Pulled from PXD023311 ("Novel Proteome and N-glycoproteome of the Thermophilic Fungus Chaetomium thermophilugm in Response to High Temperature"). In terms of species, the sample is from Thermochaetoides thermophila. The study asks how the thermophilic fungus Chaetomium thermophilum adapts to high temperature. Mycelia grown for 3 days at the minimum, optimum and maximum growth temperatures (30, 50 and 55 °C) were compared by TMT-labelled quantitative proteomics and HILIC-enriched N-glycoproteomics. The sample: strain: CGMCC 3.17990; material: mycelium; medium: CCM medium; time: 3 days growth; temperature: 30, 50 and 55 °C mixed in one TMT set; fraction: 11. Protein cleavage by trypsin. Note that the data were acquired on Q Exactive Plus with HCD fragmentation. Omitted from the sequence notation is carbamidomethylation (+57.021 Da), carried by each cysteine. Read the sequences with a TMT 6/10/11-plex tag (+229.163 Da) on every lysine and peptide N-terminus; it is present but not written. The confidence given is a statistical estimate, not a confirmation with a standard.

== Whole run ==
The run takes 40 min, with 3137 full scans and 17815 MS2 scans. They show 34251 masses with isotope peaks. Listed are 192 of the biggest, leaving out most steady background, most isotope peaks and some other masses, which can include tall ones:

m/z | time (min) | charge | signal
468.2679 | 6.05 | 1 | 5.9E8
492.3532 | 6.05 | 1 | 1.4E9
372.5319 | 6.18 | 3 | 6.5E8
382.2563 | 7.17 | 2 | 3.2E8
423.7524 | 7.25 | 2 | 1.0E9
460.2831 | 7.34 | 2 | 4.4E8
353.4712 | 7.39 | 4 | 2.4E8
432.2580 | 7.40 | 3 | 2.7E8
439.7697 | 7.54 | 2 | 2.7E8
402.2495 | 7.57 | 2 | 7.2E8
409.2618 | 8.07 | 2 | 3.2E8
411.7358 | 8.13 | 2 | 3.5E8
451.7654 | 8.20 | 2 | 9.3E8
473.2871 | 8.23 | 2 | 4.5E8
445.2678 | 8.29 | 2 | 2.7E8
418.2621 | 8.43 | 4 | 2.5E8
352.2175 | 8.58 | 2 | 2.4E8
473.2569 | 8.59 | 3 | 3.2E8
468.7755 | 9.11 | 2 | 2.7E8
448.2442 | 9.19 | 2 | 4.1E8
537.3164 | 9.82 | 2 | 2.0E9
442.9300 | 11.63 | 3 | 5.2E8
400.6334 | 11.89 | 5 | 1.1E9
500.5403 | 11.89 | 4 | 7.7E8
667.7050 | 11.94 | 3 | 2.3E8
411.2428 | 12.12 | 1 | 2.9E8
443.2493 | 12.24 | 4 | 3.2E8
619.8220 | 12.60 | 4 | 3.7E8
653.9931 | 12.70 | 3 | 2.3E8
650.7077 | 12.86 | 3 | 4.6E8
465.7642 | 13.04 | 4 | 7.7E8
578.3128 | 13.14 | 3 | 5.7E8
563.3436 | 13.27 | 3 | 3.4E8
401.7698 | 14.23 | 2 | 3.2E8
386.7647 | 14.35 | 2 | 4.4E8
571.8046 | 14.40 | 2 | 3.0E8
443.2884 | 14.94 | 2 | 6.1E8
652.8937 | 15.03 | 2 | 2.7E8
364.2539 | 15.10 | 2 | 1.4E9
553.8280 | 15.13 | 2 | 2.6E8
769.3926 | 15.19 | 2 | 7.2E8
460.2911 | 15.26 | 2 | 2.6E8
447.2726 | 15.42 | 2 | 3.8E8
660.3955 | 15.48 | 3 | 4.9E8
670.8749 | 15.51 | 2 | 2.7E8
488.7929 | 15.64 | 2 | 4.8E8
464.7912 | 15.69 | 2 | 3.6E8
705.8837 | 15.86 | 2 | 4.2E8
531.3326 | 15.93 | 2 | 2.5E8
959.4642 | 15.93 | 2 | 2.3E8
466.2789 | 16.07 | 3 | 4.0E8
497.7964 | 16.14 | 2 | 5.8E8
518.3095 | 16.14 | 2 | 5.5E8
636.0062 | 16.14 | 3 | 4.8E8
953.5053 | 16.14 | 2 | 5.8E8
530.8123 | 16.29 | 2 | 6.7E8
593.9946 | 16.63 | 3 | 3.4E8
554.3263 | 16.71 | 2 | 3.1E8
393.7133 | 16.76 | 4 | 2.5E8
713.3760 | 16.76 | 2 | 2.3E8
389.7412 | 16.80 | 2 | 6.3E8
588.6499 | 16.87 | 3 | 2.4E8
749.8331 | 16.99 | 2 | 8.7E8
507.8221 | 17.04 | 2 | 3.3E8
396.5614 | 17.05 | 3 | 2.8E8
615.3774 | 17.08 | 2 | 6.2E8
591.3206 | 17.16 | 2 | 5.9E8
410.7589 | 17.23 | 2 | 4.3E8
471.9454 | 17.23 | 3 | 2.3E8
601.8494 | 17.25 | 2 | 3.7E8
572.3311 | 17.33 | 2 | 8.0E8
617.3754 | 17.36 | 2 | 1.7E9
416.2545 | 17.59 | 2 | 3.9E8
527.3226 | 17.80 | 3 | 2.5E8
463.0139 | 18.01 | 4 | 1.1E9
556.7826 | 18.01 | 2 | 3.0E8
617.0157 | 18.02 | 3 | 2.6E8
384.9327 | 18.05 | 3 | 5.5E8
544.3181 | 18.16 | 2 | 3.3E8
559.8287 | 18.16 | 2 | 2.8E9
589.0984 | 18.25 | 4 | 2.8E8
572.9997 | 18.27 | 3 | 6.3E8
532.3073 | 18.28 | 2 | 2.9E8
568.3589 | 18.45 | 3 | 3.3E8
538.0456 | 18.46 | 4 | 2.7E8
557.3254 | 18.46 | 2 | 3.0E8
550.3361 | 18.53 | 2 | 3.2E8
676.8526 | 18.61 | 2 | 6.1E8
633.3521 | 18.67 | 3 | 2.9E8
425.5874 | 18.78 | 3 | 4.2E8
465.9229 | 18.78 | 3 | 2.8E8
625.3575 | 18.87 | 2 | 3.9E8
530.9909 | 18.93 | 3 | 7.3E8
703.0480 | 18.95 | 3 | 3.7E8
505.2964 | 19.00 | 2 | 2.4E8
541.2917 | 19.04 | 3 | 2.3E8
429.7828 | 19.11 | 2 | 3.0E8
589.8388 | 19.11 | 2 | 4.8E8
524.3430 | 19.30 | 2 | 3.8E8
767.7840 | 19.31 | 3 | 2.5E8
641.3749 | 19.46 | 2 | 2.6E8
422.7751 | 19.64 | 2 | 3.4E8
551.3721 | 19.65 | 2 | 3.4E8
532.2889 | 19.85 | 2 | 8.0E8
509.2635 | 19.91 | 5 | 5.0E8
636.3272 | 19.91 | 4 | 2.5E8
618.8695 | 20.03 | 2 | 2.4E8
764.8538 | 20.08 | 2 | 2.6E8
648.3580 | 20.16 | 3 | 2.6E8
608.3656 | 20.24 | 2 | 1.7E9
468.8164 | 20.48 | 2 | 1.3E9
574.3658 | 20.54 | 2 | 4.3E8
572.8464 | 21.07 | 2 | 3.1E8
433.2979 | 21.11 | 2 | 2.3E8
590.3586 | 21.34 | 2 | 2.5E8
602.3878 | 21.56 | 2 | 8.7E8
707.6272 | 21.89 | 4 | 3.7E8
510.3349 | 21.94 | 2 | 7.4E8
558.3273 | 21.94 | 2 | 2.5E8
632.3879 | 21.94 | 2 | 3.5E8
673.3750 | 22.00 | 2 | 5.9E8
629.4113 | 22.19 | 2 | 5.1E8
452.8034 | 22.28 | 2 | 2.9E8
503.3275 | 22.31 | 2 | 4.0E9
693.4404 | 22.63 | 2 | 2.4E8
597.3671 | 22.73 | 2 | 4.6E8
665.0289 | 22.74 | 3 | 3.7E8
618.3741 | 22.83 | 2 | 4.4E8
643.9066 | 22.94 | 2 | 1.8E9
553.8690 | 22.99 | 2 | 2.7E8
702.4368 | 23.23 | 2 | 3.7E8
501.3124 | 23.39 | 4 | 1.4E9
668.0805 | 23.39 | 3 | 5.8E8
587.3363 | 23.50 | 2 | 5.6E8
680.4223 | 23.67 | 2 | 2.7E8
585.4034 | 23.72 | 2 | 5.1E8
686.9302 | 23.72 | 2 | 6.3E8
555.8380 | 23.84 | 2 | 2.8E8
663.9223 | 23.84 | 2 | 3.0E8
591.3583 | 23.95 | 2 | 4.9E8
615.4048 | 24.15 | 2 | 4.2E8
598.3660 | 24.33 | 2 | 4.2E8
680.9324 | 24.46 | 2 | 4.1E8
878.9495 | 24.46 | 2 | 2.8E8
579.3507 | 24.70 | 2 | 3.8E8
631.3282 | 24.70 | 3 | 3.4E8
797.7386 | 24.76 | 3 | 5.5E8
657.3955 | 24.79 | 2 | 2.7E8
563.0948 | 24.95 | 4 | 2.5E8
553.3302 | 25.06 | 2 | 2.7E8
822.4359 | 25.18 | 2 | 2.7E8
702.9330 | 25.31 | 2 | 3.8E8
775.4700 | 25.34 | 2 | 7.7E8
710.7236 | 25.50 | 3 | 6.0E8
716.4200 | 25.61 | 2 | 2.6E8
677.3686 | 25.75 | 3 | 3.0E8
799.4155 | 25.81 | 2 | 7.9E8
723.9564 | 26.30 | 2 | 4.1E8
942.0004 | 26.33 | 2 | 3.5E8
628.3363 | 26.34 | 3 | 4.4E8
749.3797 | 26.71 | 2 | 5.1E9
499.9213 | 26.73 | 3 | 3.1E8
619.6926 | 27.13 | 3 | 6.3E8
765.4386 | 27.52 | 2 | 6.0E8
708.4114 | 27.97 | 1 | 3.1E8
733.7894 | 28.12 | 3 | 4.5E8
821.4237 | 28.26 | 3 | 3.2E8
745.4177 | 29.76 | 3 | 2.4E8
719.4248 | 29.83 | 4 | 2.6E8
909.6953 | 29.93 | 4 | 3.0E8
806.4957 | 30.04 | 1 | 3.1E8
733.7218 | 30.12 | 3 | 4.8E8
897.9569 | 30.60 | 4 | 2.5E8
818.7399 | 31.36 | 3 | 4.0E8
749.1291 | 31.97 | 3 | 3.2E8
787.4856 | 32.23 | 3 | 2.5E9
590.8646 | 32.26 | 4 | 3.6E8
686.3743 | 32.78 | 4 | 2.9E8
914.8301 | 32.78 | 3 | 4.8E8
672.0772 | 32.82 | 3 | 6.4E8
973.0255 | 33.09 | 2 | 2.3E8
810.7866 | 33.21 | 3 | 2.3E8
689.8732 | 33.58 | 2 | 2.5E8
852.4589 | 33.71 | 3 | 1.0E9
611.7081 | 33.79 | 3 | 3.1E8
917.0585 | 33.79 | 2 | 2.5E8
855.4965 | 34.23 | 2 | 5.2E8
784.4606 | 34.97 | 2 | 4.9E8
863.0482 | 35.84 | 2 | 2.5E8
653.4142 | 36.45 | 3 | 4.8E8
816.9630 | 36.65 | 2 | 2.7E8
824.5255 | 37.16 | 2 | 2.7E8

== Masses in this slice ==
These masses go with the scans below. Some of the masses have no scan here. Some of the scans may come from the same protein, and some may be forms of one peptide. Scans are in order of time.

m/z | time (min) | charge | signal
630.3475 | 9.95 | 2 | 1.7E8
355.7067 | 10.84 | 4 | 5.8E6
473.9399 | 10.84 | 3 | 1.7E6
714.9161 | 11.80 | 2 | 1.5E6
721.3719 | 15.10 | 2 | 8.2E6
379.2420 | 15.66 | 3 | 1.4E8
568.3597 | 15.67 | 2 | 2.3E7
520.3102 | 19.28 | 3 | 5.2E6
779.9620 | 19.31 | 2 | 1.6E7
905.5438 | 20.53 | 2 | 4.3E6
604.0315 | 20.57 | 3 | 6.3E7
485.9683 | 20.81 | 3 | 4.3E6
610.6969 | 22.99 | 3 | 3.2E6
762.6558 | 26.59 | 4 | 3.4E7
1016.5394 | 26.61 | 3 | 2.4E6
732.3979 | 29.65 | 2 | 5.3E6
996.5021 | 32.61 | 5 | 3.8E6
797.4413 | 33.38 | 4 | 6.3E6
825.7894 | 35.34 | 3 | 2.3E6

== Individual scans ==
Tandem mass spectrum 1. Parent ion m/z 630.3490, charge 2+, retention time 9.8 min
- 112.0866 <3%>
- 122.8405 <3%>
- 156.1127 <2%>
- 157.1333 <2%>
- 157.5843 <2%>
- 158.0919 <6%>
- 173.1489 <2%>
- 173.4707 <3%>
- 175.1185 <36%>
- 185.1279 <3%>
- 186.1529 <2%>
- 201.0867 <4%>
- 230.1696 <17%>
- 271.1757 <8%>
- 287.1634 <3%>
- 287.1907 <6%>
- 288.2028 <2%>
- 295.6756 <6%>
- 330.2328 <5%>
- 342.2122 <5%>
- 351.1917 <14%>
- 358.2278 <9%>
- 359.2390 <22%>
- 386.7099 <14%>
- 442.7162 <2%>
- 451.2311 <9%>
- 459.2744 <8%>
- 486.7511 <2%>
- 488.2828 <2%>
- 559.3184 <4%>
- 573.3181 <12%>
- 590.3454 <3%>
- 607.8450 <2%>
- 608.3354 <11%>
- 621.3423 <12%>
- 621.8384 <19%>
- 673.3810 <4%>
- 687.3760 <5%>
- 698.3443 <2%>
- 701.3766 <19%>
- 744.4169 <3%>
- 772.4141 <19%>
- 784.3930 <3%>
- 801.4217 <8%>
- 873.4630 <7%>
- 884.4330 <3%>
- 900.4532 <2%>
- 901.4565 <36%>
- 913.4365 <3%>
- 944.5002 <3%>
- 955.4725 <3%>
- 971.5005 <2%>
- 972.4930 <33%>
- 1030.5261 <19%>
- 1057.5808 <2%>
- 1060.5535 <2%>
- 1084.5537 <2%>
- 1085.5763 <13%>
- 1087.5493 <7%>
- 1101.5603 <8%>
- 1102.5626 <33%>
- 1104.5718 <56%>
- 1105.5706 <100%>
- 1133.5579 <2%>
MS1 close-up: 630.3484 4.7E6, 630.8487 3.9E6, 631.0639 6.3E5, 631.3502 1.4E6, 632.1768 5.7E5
Interpretation: GATNQAEALR, 99%
From: Thioredoxin-like protein (CTHT_0014430, G0S1Q4, Chaetomium thermophilum)
Ion assignments:
y1: 175.1185
y2: 288.2028
y3: 359.2390
y4: 488.2828
y5: 559.3184
y6: 687.3760
y7: 801.4217
b1: 287.1907
b2: 358.2278
b3: 459.2744
b4: 573.3181
b5: 701.3766
b6: 772.4141
b7: 901.4565
b8: 972.4930
b9: 1085.5763
y1-NH3: 158.0919
y2-NH3: 271.1757
y3-NH3: 342.2122
y7-NH3: 784.3930
b7-NH3: 884.4330
b8-NH3: 955.4725
a2: 330.2328
a5: 673.3810
a6: 744.4169
a7: 873.4630
a8: 944.5002
a9: 1057.5808
p-H2O^2+: 621.3423
p-NH3^2+: 621.8384
internal-AL-CO: 157.1333
internal-AL: 185.1279
internal-AE: 201.0867
imm R-NH3: 112.0866
whole tag: 230.1696

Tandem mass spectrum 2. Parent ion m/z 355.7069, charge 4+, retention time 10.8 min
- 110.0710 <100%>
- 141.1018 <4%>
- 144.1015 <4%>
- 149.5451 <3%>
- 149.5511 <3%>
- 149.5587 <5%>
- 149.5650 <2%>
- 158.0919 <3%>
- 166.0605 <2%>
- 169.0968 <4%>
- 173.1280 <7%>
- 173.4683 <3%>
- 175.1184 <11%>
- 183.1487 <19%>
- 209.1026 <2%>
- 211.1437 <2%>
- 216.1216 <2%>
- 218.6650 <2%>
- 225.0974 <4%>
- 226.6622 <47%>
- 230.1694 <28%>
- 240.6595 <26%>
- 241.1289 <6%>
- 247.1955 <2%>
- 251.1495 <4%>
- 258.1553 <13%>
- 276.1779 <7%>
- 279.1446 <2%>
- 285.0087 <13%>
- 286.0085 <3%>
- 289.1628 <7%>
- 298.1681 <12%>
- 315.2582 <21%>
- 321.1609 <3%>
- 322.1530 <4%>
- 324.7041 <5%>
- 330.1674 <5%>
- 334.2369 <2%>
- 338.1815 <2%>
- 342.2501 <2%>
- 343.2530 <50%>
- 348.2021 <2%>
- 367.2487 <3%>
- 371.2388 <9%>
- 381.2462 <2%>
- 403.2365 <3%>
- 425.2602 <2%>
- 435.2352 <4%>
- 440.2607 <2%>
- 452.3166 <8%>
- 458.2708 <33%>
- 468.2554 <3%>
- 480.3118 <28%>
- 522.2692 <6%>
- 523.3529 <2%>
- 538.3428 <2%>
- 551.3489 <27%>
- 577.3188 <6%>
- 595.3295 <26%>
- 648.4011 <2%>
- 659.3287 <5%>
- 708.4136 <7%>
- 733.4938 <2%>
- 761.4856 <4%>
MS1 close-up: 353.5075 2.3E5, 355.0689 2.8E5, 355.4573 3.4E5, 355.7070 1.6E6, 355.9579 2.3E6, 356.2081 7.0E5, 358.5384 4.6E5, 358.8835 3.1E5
Interpretation: LHAPIHSIM(+15.99)R, 99%
From: Uncharacterized protein (CTHT_0058120, G0SCR1, Chaetomium thermophilum)
Ion assignments:
y1: 175.1184
y2: 322.1530
y3: 435.2352
y4: 522.2692
y5: 659.3287
y5^2+: 330.1674
b1: 343.2530
b2: 480.3118
b2^2+: 240.6595
b3: 551.3489
b3^2+: 276.1779
b4: 648.4011
b4^2+: 324.7041
b5: 761.4856
b5^2+: 381.2462
y1-NH3: 158.0919
y2-CH4SO: 258.1553
y3-CH4SO: 371.2388
y4-CH4SO: 458.2708
y5-CH4SO: 595.3295
y5-CH4SO^2+: 298.1681
y5-H2O^2+: 321.1609
y6-CH4SO: 708.4136
a1: 315.2582
a2: 452.3166
a3: 523.3529
a5: 733.4938
internal-AP-CO: 141.1018
internal-AP: 169.0968
internal-PI-CO: 183.1487
internal-HA: 209.1026
internal-PI: 211.1437
internal-HS: 225.0974
internal-IH: 251.1495
internal-IHS: 338.1815
internal-PIH: 348.2021
imm H: 110.0710
whole tag: 230.1694

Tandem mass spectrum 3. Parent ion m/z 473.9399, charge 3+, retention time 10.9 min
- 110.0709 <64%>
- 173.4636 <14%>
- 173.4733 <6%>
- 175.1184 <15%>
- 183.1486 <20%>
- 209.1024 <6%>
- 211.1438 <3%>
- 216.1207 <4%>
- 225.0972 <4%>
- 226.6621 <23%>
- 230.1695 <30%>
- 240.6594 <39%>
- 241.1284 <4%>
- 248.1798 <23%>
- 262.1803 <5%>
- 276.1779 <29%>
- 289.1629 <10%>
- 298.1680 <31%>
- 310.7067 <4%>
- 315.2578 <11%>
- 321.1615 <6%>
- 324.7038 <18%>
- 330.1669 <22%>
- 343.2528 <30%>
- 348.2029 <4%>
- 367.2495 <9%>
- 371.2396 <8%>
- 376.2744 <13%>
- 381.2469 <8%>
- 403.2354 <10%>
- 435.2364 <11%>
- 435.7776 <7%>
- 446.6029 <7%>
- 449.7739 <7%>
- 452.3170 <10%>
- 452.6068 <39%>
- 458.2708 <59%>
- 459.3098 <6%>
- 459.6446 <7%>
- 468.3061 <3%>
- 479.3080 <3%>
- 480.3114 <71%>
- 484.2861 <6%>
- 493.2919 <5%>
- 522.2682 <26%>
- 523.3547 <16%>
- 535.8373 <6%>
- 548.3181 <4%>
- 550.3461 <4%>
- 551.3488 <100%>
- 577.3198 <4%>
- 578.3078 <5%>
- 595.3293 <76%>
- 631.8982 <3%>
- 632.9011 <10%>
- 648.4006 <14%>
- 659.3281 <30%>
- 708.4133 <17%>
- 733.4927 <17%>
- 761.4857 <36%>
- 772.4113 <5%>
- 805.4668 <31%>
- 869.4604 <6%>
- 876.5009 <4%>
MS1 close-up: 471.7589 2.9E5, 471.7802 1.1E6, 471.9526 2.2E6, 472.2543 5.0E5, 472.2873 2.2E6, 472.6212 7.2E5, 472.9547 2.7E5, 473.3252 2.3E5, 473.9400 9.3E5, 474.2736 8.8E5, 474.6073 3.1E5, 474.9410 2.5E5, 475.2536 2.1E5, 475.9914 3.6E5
The same neutral mass as scan 2, at another charge and at about the same time. Shared peaks include that scan's b4^2+, b5, b5^2+, y1, y3, y4, y5 and y5^2+.
Interpretation: LHAPIHSIM(+15.99)R, 99%
From: Uncharacterized protein (CTHT_0058120, G0SCR1, Chaetomium thermophilum)
Ion assignments:
y1: 175.1184
y3: 435.2364
y4: 522.2682
y5: 659.3281
y5^2+: 330.1669
y6: 772.4113
y7: 869.4604
b1: 343.2528
b2: 480.3114
b2^2+: 240.6594
b3: 551.3488
b3^2+: 276.1779
b4: 648.4006
b4^2+: 324.7038
b5: 761.4857
b5^2+: 381.2469
b6^2+: 449.7739
b7^2+: 493.2919
y3-CH4SO: 371.2396
y4-CH4SO: 458.2708
y5-CH4SO: 595.3293
y5-CH4SO^2+: 298.1680
y5-H2O^2+: 321.1615
y6-CH4SO: 708.4133
y7-CH4SO: 805.4668
y8-CH4SO: 876.5009
b7-H2O^2+: 484.2861
a1: 315.2578
a2: 452.3170
a3: 523.3547
a5: 733.4927
p-CH4SO^3+: 452.6068
internal-PI-CO: 183.1486
internal-HA: 209.1024
internal-PI: 211.1438
internal-HS: 225.0972
internal-PIH: 348.2029
internal-PIHSI: 548.3181
imm H: 110.0709
whole tag: 230.1695

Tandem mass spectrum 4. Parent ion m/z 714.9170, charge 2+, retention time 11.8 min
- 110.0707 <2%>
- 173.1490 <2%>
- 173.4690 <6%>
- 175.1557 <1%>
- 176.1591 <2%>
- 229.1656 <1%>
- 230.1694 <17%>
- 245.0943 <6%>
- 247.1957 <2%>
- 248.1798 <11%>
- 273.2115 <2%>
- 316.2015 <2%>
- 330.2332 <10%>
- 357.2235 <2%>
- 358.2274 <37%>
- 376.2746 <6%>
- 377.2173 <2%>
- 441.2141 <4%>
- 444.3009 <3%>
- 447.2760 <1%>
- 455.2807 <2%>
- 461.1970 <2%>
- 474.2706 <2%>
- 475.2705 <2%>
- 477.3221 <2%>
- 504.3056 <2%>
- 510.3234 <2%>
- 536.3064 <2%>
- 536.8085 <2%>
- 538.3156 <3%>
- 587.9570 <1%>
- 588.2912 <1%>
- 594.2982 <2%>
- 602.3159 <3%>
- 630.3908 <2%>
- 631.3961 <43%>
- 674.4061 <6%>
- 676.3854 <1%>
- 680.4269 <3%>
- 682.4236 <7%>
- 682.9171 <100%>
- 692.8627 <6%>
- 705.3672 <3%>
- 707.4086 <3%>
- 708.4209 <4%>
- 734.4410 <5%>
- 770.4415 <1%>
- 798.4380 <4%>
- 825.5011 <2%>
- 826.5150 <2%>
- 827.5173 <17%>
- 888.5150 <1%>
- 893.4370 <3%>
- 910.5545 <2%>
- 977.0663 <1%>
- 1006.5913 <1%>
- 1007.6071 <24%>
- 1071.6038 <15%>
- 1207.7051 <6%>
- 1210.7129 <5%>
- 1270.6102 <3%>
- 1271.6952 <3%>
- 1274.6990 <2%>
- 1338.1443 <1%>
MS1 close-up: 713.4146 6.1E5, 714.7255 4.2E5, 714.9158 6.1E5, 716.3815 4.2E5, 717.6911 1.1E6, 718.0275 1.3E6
Interpretation: QPM(+15.99)PVPGTK, 99%
From: Uncharacterized protein (CTHT_0058120, G0SCR1, Chaetomium thermophilum)
Ion assignments:
y1: 376.2746
y2: 477.3221
y4: 631.3961
y4^2+: 316.2015
y6: 827.5173
y8: 1071.6038
y8^2+: 536.3064
b1: 358.2274
b2: 455.2807
b3: 602.3159
b5: 798.4380
y5-NH3^2+: 357.2235
y7-CH4SO: 910.5545
y8-CH4SO: 1007.6071
y8-CH4SO^2+: 504.3056
b3-CH4SO: 538.3156
b5-CH4SO: 734.4410
b7-CH4SO: 888.5150
a1: 330.2332
a5: 770.4415
p-CH4SO^2+: 682.9171
internal-PM(+15.99)PV: 441.2141
whole tag: 230.1694

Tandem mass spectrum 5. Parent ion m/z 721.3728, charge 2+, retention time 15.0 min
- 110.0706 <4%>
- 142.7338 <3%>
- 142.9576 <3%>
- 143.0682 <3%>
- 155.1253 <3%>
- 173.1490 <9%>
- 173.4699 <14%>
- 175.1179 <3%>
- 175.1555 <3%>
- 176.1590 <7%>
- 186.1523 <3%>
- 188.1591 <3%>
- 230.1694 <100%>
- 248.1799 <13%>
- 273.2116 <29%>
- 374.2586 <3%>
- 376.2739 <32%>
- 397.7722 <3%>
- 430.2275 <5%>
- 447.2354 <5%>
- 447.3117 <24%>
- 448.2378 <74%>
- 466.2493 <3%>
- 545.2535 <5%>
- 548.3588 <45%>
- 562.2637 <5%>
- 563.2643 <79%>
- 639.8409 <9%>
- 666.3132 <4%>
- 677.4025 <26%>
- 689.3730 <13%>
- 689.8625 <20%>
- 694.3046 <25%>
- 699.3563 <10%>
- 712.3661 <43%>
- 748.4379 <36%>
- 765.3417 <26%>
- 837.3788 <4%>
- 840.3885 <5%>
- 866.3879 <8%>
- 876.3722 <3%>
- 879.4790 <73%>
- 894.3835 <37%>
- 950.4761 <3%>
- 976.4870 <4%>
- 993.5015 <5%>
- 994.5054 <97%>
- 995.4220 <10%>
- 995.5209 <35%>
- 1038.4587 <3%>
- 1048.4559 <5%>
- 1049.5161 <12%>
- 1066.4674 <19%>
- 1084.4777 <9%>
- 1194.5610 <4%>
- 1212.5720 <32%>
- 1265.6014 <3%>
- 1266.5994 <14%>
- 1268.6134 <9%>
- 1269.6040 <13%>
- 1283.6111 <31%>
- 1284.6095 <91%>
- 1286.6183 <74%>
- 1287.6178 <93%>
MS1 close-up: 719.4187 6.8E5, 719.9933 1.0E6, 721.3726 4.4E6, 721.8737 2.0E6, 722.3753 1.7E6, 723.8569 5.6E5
Interpretation: W(+31.99)DMAETAK, 90%
From: Saccharopine dehydrogenase [NAD(+), L-lysine-forming] (CTHT_0060440, G0SF14, Chaetomium thermophilum)
Ion assignments:
y1: 376.2739
y2: 447.3117
y3: 548.3588
y4: 677.4025
y5: 748.4379
y6: 879.4790
y7: 994.5054
b1: 448.2378
b2: 563.2643
b3: 694.3046
b4: 765.3417
b5: 894.3835
b6: 995.4220
b7: 1066.4674
y7-H2O: 976.4870
b2-H2O: 545.2535
b5-H2O: 876.3722
b7-H2O: 1048.4559
a3: 666.3132
a5: 866.3879
p-H2O^2+: 712.3661
whole tag: 230.1694

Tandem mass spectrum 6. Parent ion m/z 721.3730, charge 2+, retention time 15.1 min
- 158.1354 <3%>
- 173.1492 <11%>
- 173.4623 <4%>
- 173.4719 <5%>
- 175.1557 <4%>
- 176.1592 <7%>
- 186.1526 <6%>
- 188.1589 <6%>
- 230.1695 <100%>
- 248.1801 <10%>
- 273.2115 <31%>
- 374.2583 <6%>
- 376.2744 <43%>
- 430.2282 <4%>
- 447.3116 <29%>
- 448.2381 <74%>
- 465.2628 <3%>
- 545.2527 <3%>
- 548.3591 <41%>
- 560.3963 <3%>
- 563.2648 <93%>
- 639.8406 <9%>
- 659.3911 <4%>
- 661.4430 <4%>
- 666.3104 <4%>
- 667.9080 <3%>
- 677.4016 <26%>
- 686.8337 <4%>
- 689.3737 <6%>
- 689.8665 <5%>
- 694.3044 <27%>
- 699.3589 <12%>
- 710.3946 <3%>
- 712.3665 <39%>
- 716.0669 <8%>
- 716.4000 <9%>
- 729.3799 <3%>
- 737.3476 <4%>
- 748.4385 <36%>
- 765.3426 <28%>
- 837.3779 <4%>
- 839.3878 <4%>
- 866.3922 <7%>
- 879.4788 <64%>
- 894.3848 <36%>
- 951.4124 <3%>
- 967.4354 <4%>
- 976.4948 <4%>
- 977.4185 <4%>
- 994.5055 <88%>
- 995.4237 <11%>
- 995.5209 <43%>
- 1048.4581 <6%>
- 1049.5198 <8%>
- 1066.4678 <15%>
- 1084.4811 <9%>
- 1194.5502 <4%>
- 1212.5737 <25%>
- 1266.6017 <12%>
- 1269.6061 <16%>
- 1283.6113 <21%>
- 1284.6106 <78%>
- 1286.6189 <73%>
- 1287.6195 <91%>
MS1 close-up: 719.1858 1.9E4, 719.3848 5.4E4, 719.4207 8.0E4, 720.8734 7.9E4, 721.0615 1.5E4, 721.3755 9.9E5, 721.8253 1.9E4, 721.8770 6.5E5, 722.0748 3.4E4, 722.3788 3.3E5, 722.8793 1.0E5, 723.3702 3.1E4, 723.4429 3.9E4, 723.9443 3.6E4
The same precursor as scan 5 and at about the same time. Shared peaks include that scan's b7, y1, y2, y3, y4, y5, y6 and y7.
Interpretation: W(+31.99)DMAETAK, 90%
From: Saccharopine dehydrogenase [NAD(+), L-lysine-forming] (CTHT_0060440, G0SF14, Chaetomium thermophilum)
Ion assignments:
y1: 376.2744
y2: 447.3116
y3: 548.3591
y4: 677.4016
y5: 748.4385
y6: 879.4788
y7: 994.5055
b1: 448.2381
b2: 563.2648
b3: 694.3044
b4: 765.3426
b5: 894.3848
b6: 995.4237
b7: 1066.4678
y4-H2O: 659.3911
y7-H2O: 976.4948
b2-H2O: 545.2527
b6-H2O: 977.4185
b7-H2O: 1048.4581
a3: 666.3104
a4: 737.3476
a5: 866.3922
a6: 967.4354
p-H2O^2+: 712.3665
whole tag: 230.1695

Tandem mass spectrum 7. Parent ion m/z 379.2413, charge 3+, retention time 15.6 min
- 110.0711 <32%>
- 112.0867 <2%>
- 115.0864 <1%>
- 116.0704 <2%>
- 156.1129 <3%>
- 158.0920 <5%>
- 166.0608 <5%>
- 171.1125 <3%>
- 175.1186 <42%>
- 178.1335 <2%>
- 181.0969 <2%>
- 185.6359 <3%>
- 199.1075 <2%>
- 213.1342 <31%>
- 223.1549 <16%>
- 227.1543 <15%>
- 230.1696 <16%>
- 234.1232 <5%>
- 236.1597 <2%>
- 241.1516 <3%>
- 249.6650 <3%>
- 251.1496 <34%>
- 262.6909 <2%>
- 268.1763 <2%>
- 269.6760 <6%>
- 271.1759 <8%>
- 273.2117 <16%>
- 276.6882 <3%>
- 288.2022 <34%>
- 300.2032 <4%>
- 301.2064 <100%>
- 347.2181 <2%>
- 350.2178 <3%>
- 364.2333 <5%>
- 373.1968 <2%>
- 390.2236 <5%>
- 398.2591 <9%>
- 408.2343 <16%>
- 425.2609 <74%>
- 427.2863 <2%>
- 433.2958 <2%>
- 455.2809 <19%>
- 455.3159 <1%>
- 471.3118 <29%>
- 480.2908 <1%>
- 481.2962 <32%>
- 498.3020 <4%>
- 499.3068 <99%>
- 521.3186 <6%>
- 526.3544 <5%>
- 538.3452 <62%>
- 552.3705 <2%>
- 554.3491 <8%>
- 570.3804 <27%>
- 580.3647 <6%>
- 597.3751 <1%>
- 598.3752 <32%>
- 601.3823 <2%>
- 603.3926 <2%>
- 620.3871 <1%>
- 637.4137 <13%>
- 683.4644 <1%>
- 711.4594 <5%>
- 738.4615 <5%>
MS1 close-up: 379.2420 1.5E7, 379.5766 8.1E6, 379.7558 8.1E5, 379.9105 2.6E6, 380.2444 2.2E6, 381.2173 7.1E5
Interpretation: APTVLHLR, 99%
From: Saccharopine dehydrogenase [NAD(+), L-lysine-forming] (CTHT_0060440, G0SF14, Chaetomium thermophilum)
Ion assignments:
y1: 175.1186
y2: 288.2022
y3: 425.2609
y3^2+: 213.1342
y4: 538.3452
y4^2+: 269.6760
y5: 637.4137
y6: 738.4615
b1: 301.2064
b2: 398.2591
b3: 499.3068
b4: 598.3752
b5: 711.4594
y1-NH3: 158.0920
y2-NH3: 271.1759
y3-NH3: 408.2343
y4-NH3: 521.3186
y5-NH3: 620.3871
b4-H2O: 580.3647
a1: 273.2117
a3: 471.3118
a4: 570.3804
a5: 683.4644
internal-PT-CO: 171.1125
internal-PT-H2O: 181.0969
internal-PT: 199.1075
internal-LH-CO: 223.1549
internal-LH: 251.1496
internal-VLH: 350.2178
internal-LHL: 364.2333
imm H: 110.0711
imm R-NH3: 112.0867
whole tag: 230.1696

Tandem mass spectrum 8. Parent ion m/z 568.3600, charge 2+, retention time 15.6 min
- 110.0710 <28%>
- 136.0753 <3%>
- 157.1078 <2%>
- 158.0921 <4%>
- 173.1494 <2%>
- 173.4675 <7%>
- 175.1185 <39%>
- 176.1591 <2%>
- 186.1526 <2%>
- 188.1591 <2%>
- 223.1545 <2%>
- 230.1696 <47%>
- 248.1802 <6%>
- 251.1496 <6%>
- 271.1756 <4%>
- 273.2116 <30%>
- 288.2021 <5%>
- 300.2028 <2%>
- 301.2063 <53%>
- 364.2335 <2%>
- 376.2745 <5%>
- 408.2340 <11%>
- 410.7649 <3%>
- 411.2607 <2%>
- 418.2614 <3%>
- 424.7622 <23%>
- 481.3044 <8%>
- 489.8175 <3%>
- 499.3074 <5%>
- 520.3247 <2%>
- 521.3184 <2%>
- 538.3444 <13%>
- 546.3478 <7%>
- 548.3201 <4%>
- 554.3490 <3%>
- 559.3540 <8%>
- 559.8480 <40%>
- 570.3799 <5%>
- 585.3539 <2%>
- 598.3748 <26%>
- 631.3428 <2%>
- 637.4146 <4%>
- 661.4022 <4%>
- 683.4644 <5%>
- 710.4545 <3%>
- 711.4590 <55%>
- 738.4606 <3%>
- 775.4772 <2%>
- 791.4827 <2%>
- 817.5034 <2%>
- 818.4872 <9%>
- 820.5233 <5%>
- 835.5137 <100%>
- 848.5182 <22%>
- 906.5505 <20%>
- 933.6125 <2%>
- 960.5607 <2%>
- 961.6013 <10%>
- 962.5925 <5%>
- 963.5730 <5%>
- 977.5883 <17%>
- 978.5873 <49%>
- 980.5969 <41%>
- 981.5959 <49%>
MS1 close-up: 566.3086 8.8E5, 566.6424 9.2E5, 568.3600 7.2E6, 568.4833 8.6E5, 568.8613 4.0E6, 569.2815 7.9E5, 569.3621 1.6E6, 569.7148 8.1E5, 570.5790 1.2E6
Same neutral mass as scan 7, in a different charge state and at about the same time. Recurring here: that scan's b3, b4, b5, y1, y2, y4, y5 and y6.
Interpretation: APTVLHLR, 99%
From: Saccharopine dehydrogenase [NAD(+), L-lysine-forming] (CTHT_0060440, G0SF14, Chaetomium thermophilum)
Ion assignments:
y1: 175.1185
y2: 288.2021
y4: 538.3444
y5: 637.4146
y6: 738.4606
y7: 835.5137
y7^2+: 418.2614
b1: 301.2063
b3: 499.3074
b4: 598.3748
b5: 711.4590
b6: 848.5182
b6^2+: 424.7622
b7: 961.6013
b7^2+: 481.3044
y1-H2O: 157.1078
y1-NH3: 158.0921
y2-NH3: 271.1756
y3-NH3: 408.2340
y4-NH3: 521.3184
y7-H2O: 817.5034
y7-NH3: 818.4872
a1: 273.2116
a4: 570.3799
a5: 683.4644
a6: 820.5233
a7: 933.6125
p-H2O^2+: 559.3540
p-NH3^2+: 559.8480
internal-LH-CO: 223.1545
internal-LH: 251.1496
internal-LHL: 364.2335
internal-PTVL: 411.2607
internal-PTVLH: 548.3201
internal-PTVLHL: 661.4022
imm H: 110.0710
whole tag: 230.1696

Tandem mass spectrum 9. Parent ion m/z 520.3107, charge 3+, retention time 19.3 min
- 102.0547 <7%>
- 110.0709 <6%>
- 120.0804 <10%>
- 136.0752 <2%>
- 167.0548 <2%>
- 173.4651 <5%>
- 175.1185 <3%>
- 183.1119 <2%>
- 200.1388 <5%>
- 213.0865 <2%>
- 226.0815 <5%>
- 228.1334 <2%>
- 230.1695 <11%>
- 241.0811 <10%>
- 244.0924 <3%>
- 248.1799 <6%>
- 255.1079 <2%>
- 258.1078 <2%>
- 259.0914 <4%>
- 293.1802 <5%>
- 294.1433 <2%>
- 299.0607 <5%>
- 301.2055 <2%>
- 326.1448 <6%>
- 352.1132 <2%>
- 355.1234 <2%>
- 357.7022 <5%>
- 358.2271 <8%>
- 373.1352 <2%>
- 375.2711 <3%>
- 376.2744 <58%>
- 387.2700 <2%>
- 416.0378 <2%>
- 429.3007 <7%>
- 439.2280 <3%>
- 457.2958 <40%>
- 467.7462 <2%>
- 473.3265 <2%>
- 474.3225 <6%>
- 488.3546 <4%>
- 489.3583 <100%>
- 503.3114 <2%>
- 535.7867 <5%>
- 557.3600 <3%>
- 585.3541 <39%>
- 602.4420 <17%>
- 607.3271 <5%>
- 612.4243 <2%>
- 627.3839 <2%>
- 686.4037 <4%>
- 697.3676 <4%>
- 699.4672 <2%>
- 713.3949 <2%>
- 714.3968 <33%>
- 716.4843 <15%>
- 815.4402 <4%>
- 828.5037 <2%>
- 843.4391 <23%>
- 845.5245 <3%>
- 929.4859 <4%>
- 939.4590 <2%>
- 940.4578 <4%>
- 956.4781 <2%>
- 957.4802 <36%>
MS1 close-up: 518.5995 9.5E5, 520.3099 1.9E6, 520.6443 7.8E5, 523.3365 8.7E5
Interpretation: AGVQEENILK, 99%
From: Saccharopine dehydrogenase [NAD(+), L-lysine-forming] (CTHT_0060440, G0SF14, Chaetomium thermophilum)
Ion assignments:
y1: 376.2744
y2: 489.3583
y3: 602.4420
y4: 716.4843
y5: 845.5245
b1: 301.2055
b2: 358.2271
b3: 457.2958
b4: 585.3541
b5: 714.3968
b6: 843.4391
b7: 957.4802
y5-NH3: 828.5037
b5-NH3: 697.3676
b7-NH3: 940.4578
a3: 429.3007
a4: 557.3600
a5: 686.4037
a6: 815.4402
a7: 929.4859
internal-VQ-CO: 200.1388
internal-EN-H2O: 226.0815
internal-VQ: 228.1334
internal-EE-H2O: 241.0811
internal-EN: 244.0924
internal-QE: 258.1078
internal-EE: 259.0914
internal-EEN-H2O: 355.1234
internal-EEN: 373.1352
imm E: 102.0547
whole tag: 230.1695

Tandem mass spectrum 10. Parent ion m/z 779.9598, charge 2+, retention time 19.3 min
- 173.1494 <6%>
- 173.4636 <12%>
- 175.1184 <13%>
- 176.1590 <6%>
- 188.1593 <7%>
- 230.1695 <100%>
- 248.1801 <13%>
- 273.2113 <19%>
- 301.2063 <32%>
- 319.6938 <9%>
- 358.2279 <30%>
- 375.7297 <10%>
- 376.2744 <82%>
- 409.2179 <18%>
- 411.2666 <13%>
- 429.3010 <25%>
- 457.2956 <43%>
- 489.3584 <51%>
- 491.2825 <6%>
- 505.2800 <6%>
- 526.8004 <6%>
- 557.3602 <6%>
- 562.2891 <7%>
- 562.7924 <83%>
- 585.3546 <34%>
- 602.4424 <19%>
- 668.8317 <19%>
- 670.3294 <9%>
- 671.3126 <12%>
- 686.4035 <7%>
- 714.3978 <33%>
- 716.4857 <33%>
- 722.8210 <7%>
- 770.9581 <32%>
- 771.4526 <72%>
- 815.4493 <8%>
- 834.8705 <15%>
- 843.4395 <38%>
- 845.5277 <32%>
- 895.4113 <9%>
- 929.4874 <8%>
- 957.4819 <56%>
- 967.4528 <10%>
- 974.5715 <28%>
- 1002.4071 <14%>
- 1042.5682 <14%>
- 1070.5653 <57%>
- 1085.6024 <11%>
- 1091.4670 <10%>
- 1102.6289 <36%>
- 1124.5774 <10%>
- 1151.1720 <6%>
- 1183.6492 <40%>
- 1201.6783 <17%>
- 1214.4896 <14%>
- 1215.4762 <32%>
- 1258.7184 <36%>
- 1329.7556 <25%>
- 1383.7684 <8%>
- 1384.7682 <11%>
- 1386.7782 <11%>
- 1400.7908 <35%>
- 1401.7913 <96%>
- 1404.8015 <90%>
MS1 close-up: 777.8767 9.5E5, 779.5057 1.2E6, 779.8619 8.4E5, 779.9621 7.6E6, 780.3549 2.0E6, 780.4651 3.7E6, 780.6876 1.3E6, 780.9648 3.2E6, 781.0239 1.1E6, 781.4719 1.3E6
Same neutral mass as scan 9, at another charge and at about the same time. Recurring here: scan 9's b5, b6, b7, y1, y2, y3, y4 and y5.
Interpretation: AGVQEENILK, 99%
From: Saccharopine dehydrogenase [NAD(+), L-lysine-forming] (CTHT_0060440, G0SF14, Chaetomium thermophilum)
Ion assignments:
y1: 376.2744
y2: 489.3584
y3: 602.4424
y4: 716.4857
y5: 845.5277
y6: 974.5715
y7: 1102.6289
y9: 1258.7184
b1: 301.2063
b2: 358.2279
b3: 457.2956
b4: 585.3546
b5: 714.3978
b6: 843.4395
b7: 957.4819
b8: 1070.5653
b9: 1183.6492
y7-NH3: 1085.6024
a1: 273.2113
a3: 429.3010
a4: 557.3602
a5: 686.4035
a6: 815.4493
a7: 929.4874
a8: 1042.5682
p-H2O^2+: 770.9581
p-NH3^2+: 771.4526
whole tag: 230.1695

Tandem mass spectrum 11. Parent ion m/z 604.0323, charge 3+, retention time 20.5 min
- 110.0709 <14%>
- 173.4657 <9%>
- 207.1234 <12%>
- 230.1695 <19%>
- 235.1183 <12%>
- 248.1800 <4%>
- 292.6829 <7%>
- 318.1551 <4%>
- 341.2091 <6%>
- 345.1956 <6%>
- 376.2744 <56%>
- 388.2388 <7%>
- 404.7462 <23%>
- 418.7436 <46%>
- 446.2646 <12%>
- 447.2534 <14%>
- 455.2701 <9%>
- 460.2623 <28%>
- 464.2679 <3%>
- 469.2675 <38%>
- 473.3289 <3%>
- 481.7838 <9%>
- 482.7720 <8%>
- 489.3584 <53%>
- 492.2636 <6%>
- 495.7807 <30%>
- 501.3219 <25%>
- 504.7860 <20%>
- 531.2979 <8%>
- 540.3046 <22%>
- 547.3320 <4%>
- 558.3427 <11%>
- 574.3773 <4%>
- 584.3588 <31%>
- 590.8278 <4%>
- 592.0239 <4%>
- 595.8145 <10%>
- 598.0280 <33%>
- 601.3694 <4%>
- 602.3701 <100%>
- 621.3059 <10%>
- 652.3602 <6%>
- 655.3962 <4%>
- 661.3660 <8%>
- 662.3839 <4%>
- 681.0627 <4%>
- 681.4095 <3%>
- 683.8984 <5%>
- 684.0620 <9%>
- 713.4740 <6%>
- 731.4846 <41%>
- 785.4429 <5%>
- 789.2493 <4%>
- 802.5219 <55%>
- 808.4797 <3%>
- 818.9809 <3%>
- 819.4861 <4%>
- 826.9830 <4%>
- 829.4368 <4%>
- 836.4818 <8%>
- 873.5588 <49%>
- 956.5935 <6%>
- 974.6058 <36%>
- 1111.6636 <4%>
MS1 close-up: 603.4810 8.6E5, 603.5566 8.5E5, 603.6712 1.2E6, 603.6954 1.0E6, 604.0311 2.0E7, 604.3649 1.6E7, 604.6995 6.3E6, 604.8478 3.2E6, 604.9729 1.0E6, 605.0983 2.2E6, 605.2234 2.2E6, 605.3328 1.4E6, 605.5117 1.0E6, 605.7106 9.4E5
Interpretation: SALTPHTAAELIK, 99%
From: Saccharopine dehydrogenase [NAD(+), L-lysine-forming] (CTHT_0060440, G0SF14, Chaetomium thermophilum)
Ion assignments:
y1: 376.2744
y2: 489.3584
y4: 731.4846
y5: 802.5219
y6: 873.5588
y7: 974.6058
y8: 1111.6636
b2: 388.2388
b3: 501.3219
b4: 602.3701
b6: 836.4818
b6^2+: 418.7436
b7^2+: 469.2675
b8^2+: 504.7860
b9^2+: 540.3046
b11^2+: 661.3660
y4-H2O: 713.4740
y7-H2O: 956.5935
y8-H2O^2+: 547.3320
b4-H2O: 584.3588
b5-H2O: 681.4095
b7-H2O^2+: 460.2623
b8-H2O^2+: 495.7807
b9-H2O^2+: 531.2979
b10-H2O^2+: 595.8145
b11-H2O^2+: 652.3602
a3: 473.3289
a4: 574.3773
p-H2O^3+: 598.0280
internal-PH-CO: 207.1234
internal-PH: 235.1183
imm H: 110.0709
whole tag: 230.1695

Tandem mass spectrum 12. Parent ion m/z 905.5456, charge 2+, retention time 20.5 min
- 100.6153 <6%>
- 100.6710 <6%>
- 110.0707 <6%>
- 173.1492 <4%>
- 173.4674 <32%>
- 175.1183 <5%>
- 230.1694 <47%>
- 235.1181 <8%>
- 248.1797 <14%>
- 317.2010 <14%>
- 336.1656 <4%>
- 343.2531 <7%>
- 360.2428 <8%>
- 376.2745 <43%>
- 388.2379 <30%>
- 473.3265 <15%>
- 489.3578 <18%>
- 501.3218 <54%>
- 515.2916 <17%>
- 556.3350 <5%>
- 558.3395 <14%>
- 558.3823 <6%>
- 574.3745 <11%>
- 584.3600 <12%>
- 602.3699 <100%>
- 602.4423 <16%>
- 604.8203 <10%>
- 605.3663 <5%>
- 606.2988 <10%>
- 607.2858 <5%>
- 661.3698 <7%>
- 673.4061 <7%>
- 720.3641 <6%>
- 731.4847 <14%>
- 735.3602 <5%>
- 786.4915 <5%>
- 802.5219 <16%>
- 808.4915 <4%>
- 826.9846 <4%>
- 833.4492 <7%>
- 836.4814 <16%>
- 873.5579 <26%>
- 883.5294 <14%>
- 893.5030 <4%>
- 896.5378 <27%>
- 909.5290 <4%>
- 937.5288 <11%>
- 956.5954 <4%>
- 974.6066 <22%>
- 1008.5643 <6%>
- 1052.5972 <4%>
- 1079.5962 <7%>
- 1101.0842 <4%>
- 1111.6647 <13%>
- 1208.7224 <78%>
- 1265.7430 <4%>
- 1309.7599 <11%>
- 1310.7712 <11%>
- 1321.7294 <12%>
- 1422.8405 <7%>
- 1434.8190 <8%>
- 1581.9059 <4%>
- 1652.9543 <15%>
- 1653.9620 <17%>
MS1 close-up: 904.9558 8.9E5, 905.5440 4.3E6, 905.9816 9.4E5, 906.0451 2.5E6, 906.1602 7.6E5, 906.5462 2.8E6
Same neutral mass as scan 11, at another charge and at about the same time. The peaks in common include scan 11's b11^2+, y1, y2, y4, y5, y6, y7 and y8.
Interpretation: SALTPHTAAELIK, 99%
From: Saccharopine dehydrogenase [NAD(+), L-lysine-forming] (CTHT_0060440, G0SF14, Chaetomium thermophilum)
Ion assignments:
y1: 376.2745
y2: 489.3578
y3: 602.4423
y4: 731.4847
y5: 802.5219
y6: 873.5579
y7: 974.6066
y8: 1111.6647
y8^2+: 556.3350
y9: 1208.7224
y10: 1309.7599
y11: 1422.8405
b1: 317.2010
b2: 388.2379
b3: 501.3218
b4: 602.3699
b6: 836.4814
b7: 937.5288
b8: 1008.5643
b9: 1079.5962
b10^2+: 604.8203
b11: 1321.7294
b11^2+: 661.3698
b12: 1434.8190
y7-H2O: 956.5954
b4-H2O: 584.3600
a2: 360.2428
a3: 473.3265
a4: 574.3745
a7: 909.5290
p-H2O^2+: 896.5378
internal-PH: 235.1181
internal-TPH: 336.1656
internal-PHTAAE: 607.2858
imm H: 110.0707
whole tag: 230.1694
y10 13C: 1310.7712

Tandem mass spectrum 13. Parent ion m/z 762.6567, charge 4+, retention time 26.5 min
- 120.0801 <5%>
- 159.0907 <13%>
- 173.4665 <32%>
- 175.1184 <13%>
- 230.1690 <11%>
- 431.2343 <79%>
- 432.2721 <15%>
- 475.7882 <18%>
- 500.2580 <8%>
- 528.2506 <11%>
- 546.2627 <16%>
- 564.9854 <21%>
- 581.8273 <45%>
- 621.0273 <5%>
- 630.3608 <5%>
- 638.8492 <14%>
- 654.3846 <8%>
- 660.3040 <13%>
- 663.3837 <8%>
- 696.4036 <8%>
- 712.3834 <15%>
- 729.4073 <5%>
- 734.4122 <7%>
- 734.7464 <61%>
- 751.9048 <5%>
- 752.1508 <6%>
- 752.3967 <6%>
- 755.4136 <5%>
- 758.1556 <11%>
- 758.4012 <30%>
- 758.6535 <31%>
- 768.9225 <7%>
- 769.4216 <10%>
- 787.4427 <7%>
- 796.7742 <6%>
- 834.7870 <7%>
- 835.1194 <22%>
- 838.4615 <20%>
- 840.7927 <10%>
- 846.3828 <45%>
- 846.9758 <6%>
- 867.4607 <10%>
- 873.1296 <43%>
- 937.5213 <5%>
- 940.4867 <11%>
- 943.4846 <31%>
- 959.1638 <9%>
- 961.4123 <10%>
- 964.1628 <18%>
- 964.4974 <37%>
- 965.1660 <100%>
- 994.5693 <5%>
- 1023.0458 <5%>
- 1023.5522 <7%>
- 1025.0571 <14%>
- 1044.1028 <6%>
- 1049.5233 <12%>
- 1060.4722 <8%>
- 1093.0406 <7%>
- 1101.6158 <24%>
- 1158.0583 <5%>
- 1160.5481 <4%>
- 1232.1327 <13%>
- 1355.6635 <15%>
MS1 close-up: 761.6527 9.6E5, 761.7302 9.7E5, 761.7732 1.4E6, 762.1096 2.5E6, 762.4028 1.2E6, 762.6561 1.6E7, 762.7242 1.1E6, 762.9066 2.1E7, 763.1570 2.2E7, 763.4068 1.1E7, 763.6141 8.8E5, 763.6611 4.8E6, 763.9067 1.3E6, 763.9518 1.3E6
Interpretation: FKESPDNFIRPVVVDWNN(+0.98)GQAR, 99%
From: Thioredoxin-like protein (CTHT_0014430, G0S1Q4, Chaetomium thermophilum)
Ion assignments:
y1: 175.1184
y4: 431.2343
y5: 546.2627
y6: 660.3040
y7: 846.3828
y8: 961.4123
y9: 1060.4722
y12: 1355.6635
y16^2+: 943.4846
y18^2+: 1049.5233
y19^2+: 1093.0406
b3^2+: 432.2721
b4^2+: 475.7882
b6^2+: 581.8273
b7^2+: 638.8492
b8^2+: 712.3834
b9^2+: 768.9225
b10^2+: 846.9758
b10^3+: 564.9854
b12^3+: 630.3608
b13^2+: 994.5693
b13^3+: 663.3837
b14^2+: 1044.1028
b14^3+: 696.4036
b15^2+: 1101.6158
b15^3+: 734.7464
b16^3+: 796.7742
b17^3+: 834.7870
b18^3+: 873.1296
b10-NH3^2+: 838.4615
p-H2O^4+: 758.1556
p-NH3^4+: 758.4012
imm F: 120.0801
imm W: 159.0907
whole tag: 230.1690
p-NH3^4+ 13C: 758.6535
b9^2+ 13C: 769.4216

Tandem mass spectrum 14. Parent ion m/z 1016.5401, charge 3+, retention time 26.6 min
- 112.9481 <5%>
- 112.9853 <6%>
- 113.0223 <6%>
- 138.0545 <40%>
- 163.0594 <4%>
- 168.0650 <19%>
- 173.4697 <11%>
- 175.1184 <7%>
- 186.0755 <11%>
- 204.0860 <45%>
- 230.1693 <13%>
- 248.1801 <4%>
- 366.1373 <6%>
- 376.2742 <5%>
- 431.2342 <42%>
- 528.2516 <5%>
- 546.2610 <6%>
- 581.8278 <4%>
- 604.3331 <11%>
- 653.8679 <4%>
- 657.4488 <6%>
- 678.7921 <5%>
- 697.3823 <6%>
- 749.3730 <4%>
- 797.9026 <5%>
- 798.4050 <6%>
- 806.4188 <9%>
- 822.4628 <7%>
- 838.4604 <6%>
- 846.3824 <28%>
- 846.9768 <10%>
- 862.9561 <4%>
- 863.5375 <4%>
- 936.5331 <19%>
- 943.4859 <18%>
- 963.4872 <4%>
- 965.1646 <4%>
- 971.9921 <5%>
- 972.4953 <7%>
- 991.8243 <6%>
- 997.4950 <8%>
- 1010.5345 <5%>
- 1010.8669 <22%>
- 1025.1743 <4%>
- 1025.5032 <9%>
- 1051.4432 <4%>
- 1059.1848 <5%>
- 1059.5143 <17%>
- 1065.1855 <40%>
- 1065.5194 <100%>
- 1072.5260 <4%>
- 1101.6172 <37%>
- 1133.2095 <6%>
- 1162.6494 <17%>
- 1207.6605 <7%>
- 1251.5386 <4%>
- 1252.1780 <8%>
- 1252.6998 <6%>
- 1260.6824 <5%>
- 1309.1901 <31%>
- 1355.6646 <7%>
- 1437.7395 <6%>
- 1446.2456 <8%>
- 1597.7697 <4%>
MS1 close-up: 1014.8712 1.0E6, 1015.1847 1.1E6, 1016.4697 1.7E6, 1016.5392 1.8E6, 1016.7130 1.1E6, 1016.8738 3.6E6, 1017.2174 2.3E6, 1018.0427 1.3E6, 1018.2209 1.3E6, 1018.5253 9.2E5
Same neutral mass as scan 13, at another charge and at about the same time. Shared peaks include scan 13's b10^2+, b15^2+, y1, y4, y5, y7, y12 and y16^2+.
Interpretation: FKESPDNFIRPVVVDWNN(+0.98)GQAR, 85%
From: Thioredoxin-like protein (CTHT_0014430, G0S1Q4, Chaetomium thermophilum)
Ion assignments:
y1: 175.1184
y4: 431.2342
y5: 546.2610
y7: 846.3824
y12: 1355.6646
y16^2+: 943.4859
b3: 863.5375
b6: 1162.6494
b6^2+: 581.8278
b10^2+: 846.9768
b15^2+: 1101.6172
b18^2+: 1309.1901
b10-NH3^2+: 838.4604
p-H2O^3+: 1010.5345
p-NH3^3+: 1010.8669
whole tag: 230.1693

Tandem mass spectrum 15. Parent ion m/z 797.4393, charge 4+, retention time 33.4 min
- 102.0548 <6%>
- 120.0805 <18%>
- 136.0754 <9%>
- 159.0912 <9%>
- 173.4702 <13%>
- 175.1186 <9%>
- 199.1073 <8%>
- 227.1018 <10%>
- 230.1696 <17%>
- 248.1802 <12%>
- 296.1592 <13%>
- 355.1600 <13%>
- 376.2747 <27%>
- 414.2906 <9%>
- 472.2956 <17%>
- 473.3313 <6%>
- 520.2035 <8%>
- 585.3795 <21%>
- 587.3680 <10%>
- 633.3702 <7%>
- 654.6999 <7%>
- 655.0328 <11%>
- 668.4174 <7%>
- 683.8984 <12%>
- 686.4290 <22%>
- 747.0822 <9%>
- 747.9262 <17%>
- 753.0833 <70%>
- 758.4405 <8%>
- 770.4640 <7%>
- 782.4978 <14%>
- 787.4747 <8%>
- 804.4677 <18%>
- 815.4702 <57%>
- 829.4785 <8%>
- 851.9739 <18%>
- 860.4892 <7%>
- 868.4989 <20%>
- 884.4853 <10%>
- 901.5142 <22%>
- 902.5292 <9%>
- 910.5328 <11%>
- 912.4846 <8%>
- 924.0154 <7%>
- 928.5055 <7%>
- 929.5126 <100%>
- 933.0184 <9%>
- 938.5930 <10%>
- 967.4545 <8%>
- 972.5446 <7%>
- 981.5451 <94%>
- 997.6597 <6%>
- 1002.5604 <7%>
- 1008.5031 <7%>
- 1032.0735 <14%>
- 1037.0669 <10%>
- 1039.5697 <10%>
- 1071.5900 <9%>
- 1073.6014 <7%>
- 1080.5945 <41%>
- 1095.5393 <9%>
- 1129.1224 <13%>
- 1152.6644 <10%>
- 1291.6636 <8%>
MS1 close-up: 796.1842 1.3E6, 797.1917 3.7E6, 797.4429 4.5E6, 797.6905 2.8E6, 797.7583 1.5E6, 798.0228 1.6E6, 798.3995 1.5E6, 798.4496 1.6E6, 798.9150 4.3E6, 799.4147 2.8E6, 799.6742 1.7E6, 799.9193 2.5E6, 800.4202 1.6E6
Interpretation: LEITENPPTPEQLQTILEYAGSKR with an M+1 precursor, 99%
From: Thioredoxin-like protein (CTHT_0014430, G0S1Q4, Chaetomium thermophilum)
Ion assignments:
y1: 175.1186
y6: 910.5328
y7: 1039.5697
y8: 1152.6644
y9^2+: 633.3702
y10^2+: 683.8984
y11^2+: 747.9262
y12^2+: 804.4677
y13^2+: 868.4989
y14^2+: 933.0184
y15^2+: 981.5451
y15^3+: 654.6999
y16^2+: 1032.0735
y17^2+: 1080.5945
y18^2+: 1129.1224
y18^3+: 753.0833
b2: 472.2956
b3: 585.3795
b4: 686.4290
b5: 815.4702
b6: 929.5126
y14-H2O^2+: 924.0154
y15-H2O^2+: 972.5446
y17-H2O^2+: 1071.5900
b4-H2O: 668.4174
b6-NH3: 912.4846
a5: 787.4747
a6: 901.5142
internal-PT: 199.1073
internal-PE: 227.1018
internal-PPT: 296.1592
internal-PEQ: 355.1600
imm E: 102.0548
imm Y: 136.0754
whole tag: 230.1696
y15^3+ 13C: 655.0328

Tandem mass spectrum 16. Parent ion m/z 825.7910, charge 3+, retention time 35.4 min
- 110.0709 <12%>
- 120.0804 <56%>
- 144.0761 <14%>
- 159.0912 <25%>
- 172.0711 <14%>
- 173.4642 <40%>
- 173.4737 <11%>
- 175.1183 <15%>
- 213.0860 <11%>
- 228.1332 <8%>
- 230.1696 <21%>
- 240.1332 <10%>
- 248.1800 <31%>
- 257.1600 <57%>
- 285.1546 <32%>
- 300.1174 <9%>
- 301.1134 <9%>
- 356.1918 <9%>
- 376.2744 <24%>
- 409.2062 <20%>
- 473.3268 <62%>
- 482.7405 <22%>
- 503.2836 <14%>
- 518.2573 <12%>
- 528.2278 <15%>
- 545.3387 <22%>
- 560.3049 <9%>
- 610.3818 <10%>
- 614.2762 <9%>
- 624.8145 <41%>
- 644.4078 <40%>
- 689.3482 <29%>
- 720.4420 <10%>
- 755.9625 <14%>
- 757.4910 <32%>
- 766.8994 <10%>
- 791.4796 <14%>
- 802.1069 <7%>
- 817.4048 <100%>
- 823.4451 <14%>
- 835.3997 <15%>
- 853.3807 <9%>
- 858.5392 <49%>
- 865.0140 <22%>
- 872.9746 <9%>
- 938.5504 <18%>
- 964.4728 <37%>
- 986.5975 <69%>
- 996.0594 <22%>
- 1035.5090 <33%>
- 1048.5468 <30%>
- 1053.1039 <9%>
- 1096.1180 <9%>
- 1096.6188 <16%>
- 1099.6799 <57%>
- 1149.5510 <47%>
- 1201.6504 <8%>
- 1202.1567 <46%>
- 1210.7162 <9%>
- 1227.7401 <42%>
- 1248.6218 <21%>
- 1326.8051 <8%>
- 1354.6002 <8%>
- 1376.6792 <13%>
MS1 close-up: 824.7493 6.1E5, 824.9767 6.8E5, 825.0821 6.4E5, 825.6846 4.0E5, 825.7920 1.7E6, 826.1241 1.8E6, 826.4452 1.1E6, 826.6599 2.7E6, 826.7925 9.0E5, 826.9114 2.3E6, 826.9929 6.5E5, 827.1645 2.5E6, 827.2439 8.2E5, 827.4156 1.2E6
Interpretation: CIGEQFANVQLQTIVATVVR, 99%
From: Uncharacterized protein (CTHT_0058120, G0SCR1, Chaetomium thermophilum)
Ion assignments:
y1: 175.1183
y5: 545.3387
y6: 644.4078
y7: 757.4910
y8: 858.5392
y9: 986.5975
y10: 1099.6799
y11: 1227.7401
y12: 1326.8051
b2: 503.2836
b3: 560.3049
b4: 689.3482
b5: 817.4048
b6: 964.4728
b7: 1035.5090
b8: 1149.5510
b9: 1248.6218
b10: 1376.6792
y2-NH3: 257.1600
y11-NH3: 1210.7162
internal-VQ: 228.1332
internal-ANV: 285.1546
imm F: 120.0804
whole tag: 230.1696

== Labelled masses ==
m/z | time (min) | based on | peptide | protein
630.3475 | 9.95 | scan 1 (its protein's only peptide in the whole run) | GATNQAEALR | Thioredoxin-like protein (G0S1Q4) (rests on one peptide)
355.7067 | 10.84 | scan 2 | LHAPIHSIM(+15.99)R | Uncharacterized protein (G0SCR1)
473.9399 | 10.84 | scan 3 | LHAPIHSIM(+15.99)R | Uncharacterized protein (G0SCR1)
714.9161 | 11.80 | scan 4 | QPM(+15.99)PVPGTK | Uncharacterized protein (G0SCR1)
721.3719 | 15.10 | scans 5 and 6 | W(+31.99)DMAETAK | Saccharopine dehydrogenase [NAD(+), L-lysine-forming] (G0SF14)
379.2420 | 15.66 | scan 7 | APTVLHLR | Saccharopine dehydrogenase [NAD(+), L-lysine-forming] (G0SF14)
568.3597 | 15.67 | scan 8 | APTVLHLR | Saccharopine dehydrogenase [NAD(+), L-lysine-forming] (G0SF14)
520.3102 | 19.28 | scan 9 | AGVQEENILK | Saccharopine dehydrogenase [NAD(+), L-lysine-forming] (G0SF14)
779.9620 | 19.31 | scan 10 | AGVQEENILK | Saccharopine dehydrogenase [NAD(+), L-lysine-forming] (G0SF14)
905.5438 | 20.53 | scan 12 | SALTPHTAAELIK | Saccharopine dehydrogenase [NAD(+), L-lysine-forming] (G0SF14)
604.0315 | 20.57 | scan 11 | SALTPHTAAELIK | Saccharopine dehydrogenase [NAD(+), L-lysine-forming] (G0SF14)
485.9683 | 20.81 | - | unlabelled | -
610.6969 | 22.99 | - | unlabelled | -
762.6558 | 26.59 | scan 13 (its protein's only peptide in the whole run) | FKESPDNFIRPVVVDWNN(+0.98)GQAR | Thioredoxin-like protein (G0S1Q4) (rests on one peptide)
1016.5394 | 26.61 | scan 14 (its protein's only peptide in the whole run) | FKESPDNFIRPVVVDWNN(+0.98)GQAR | Thioredoxin-like protein (G0S1Q4) (rests on one peptide)
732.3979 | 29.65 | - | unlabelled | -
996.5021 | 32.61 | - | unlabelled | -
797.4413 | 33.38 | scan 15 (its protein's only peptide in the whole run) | LEITENPPTPEQLQTILEYAGSKR with an M+1 precursor | Thioredoxin-like protein (G0S1Q4) (rests on one peptide)
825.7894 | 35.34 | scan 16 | CIGEQFANVQLQTIVATVVR | Uncharacterized protein (G0SCR1)

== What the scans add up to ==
- Scans 1, 13, 14 and 15: 3 peptides of Thioredoxin-like protein (CTHT_0014430, G0S1Q4, Chaetomium thermophilum). These scans cover residues 52-75, 82-91 and 93-114 of its 131 residues.
- Scans 2, 3, 4 and 16: 3 peptides of Uncharacterized protein (CTHT_0058120, G0SCR1, Chaetomium thermophilum). These scans cover residues 434-443, 447-455 and 536-555 of its 594 residues.
- Scans 5, 6, 7, 8, 9, 10, 11 and 12: 4 peptides of Saccharopine dehydrogenase [NAD(+), L-lysine-forming] (CTHT_0060440, G0SF14, Chaetomium thermophilum). These scans cover residues 2-9, 19-31 and 214-231 of its 392 residues.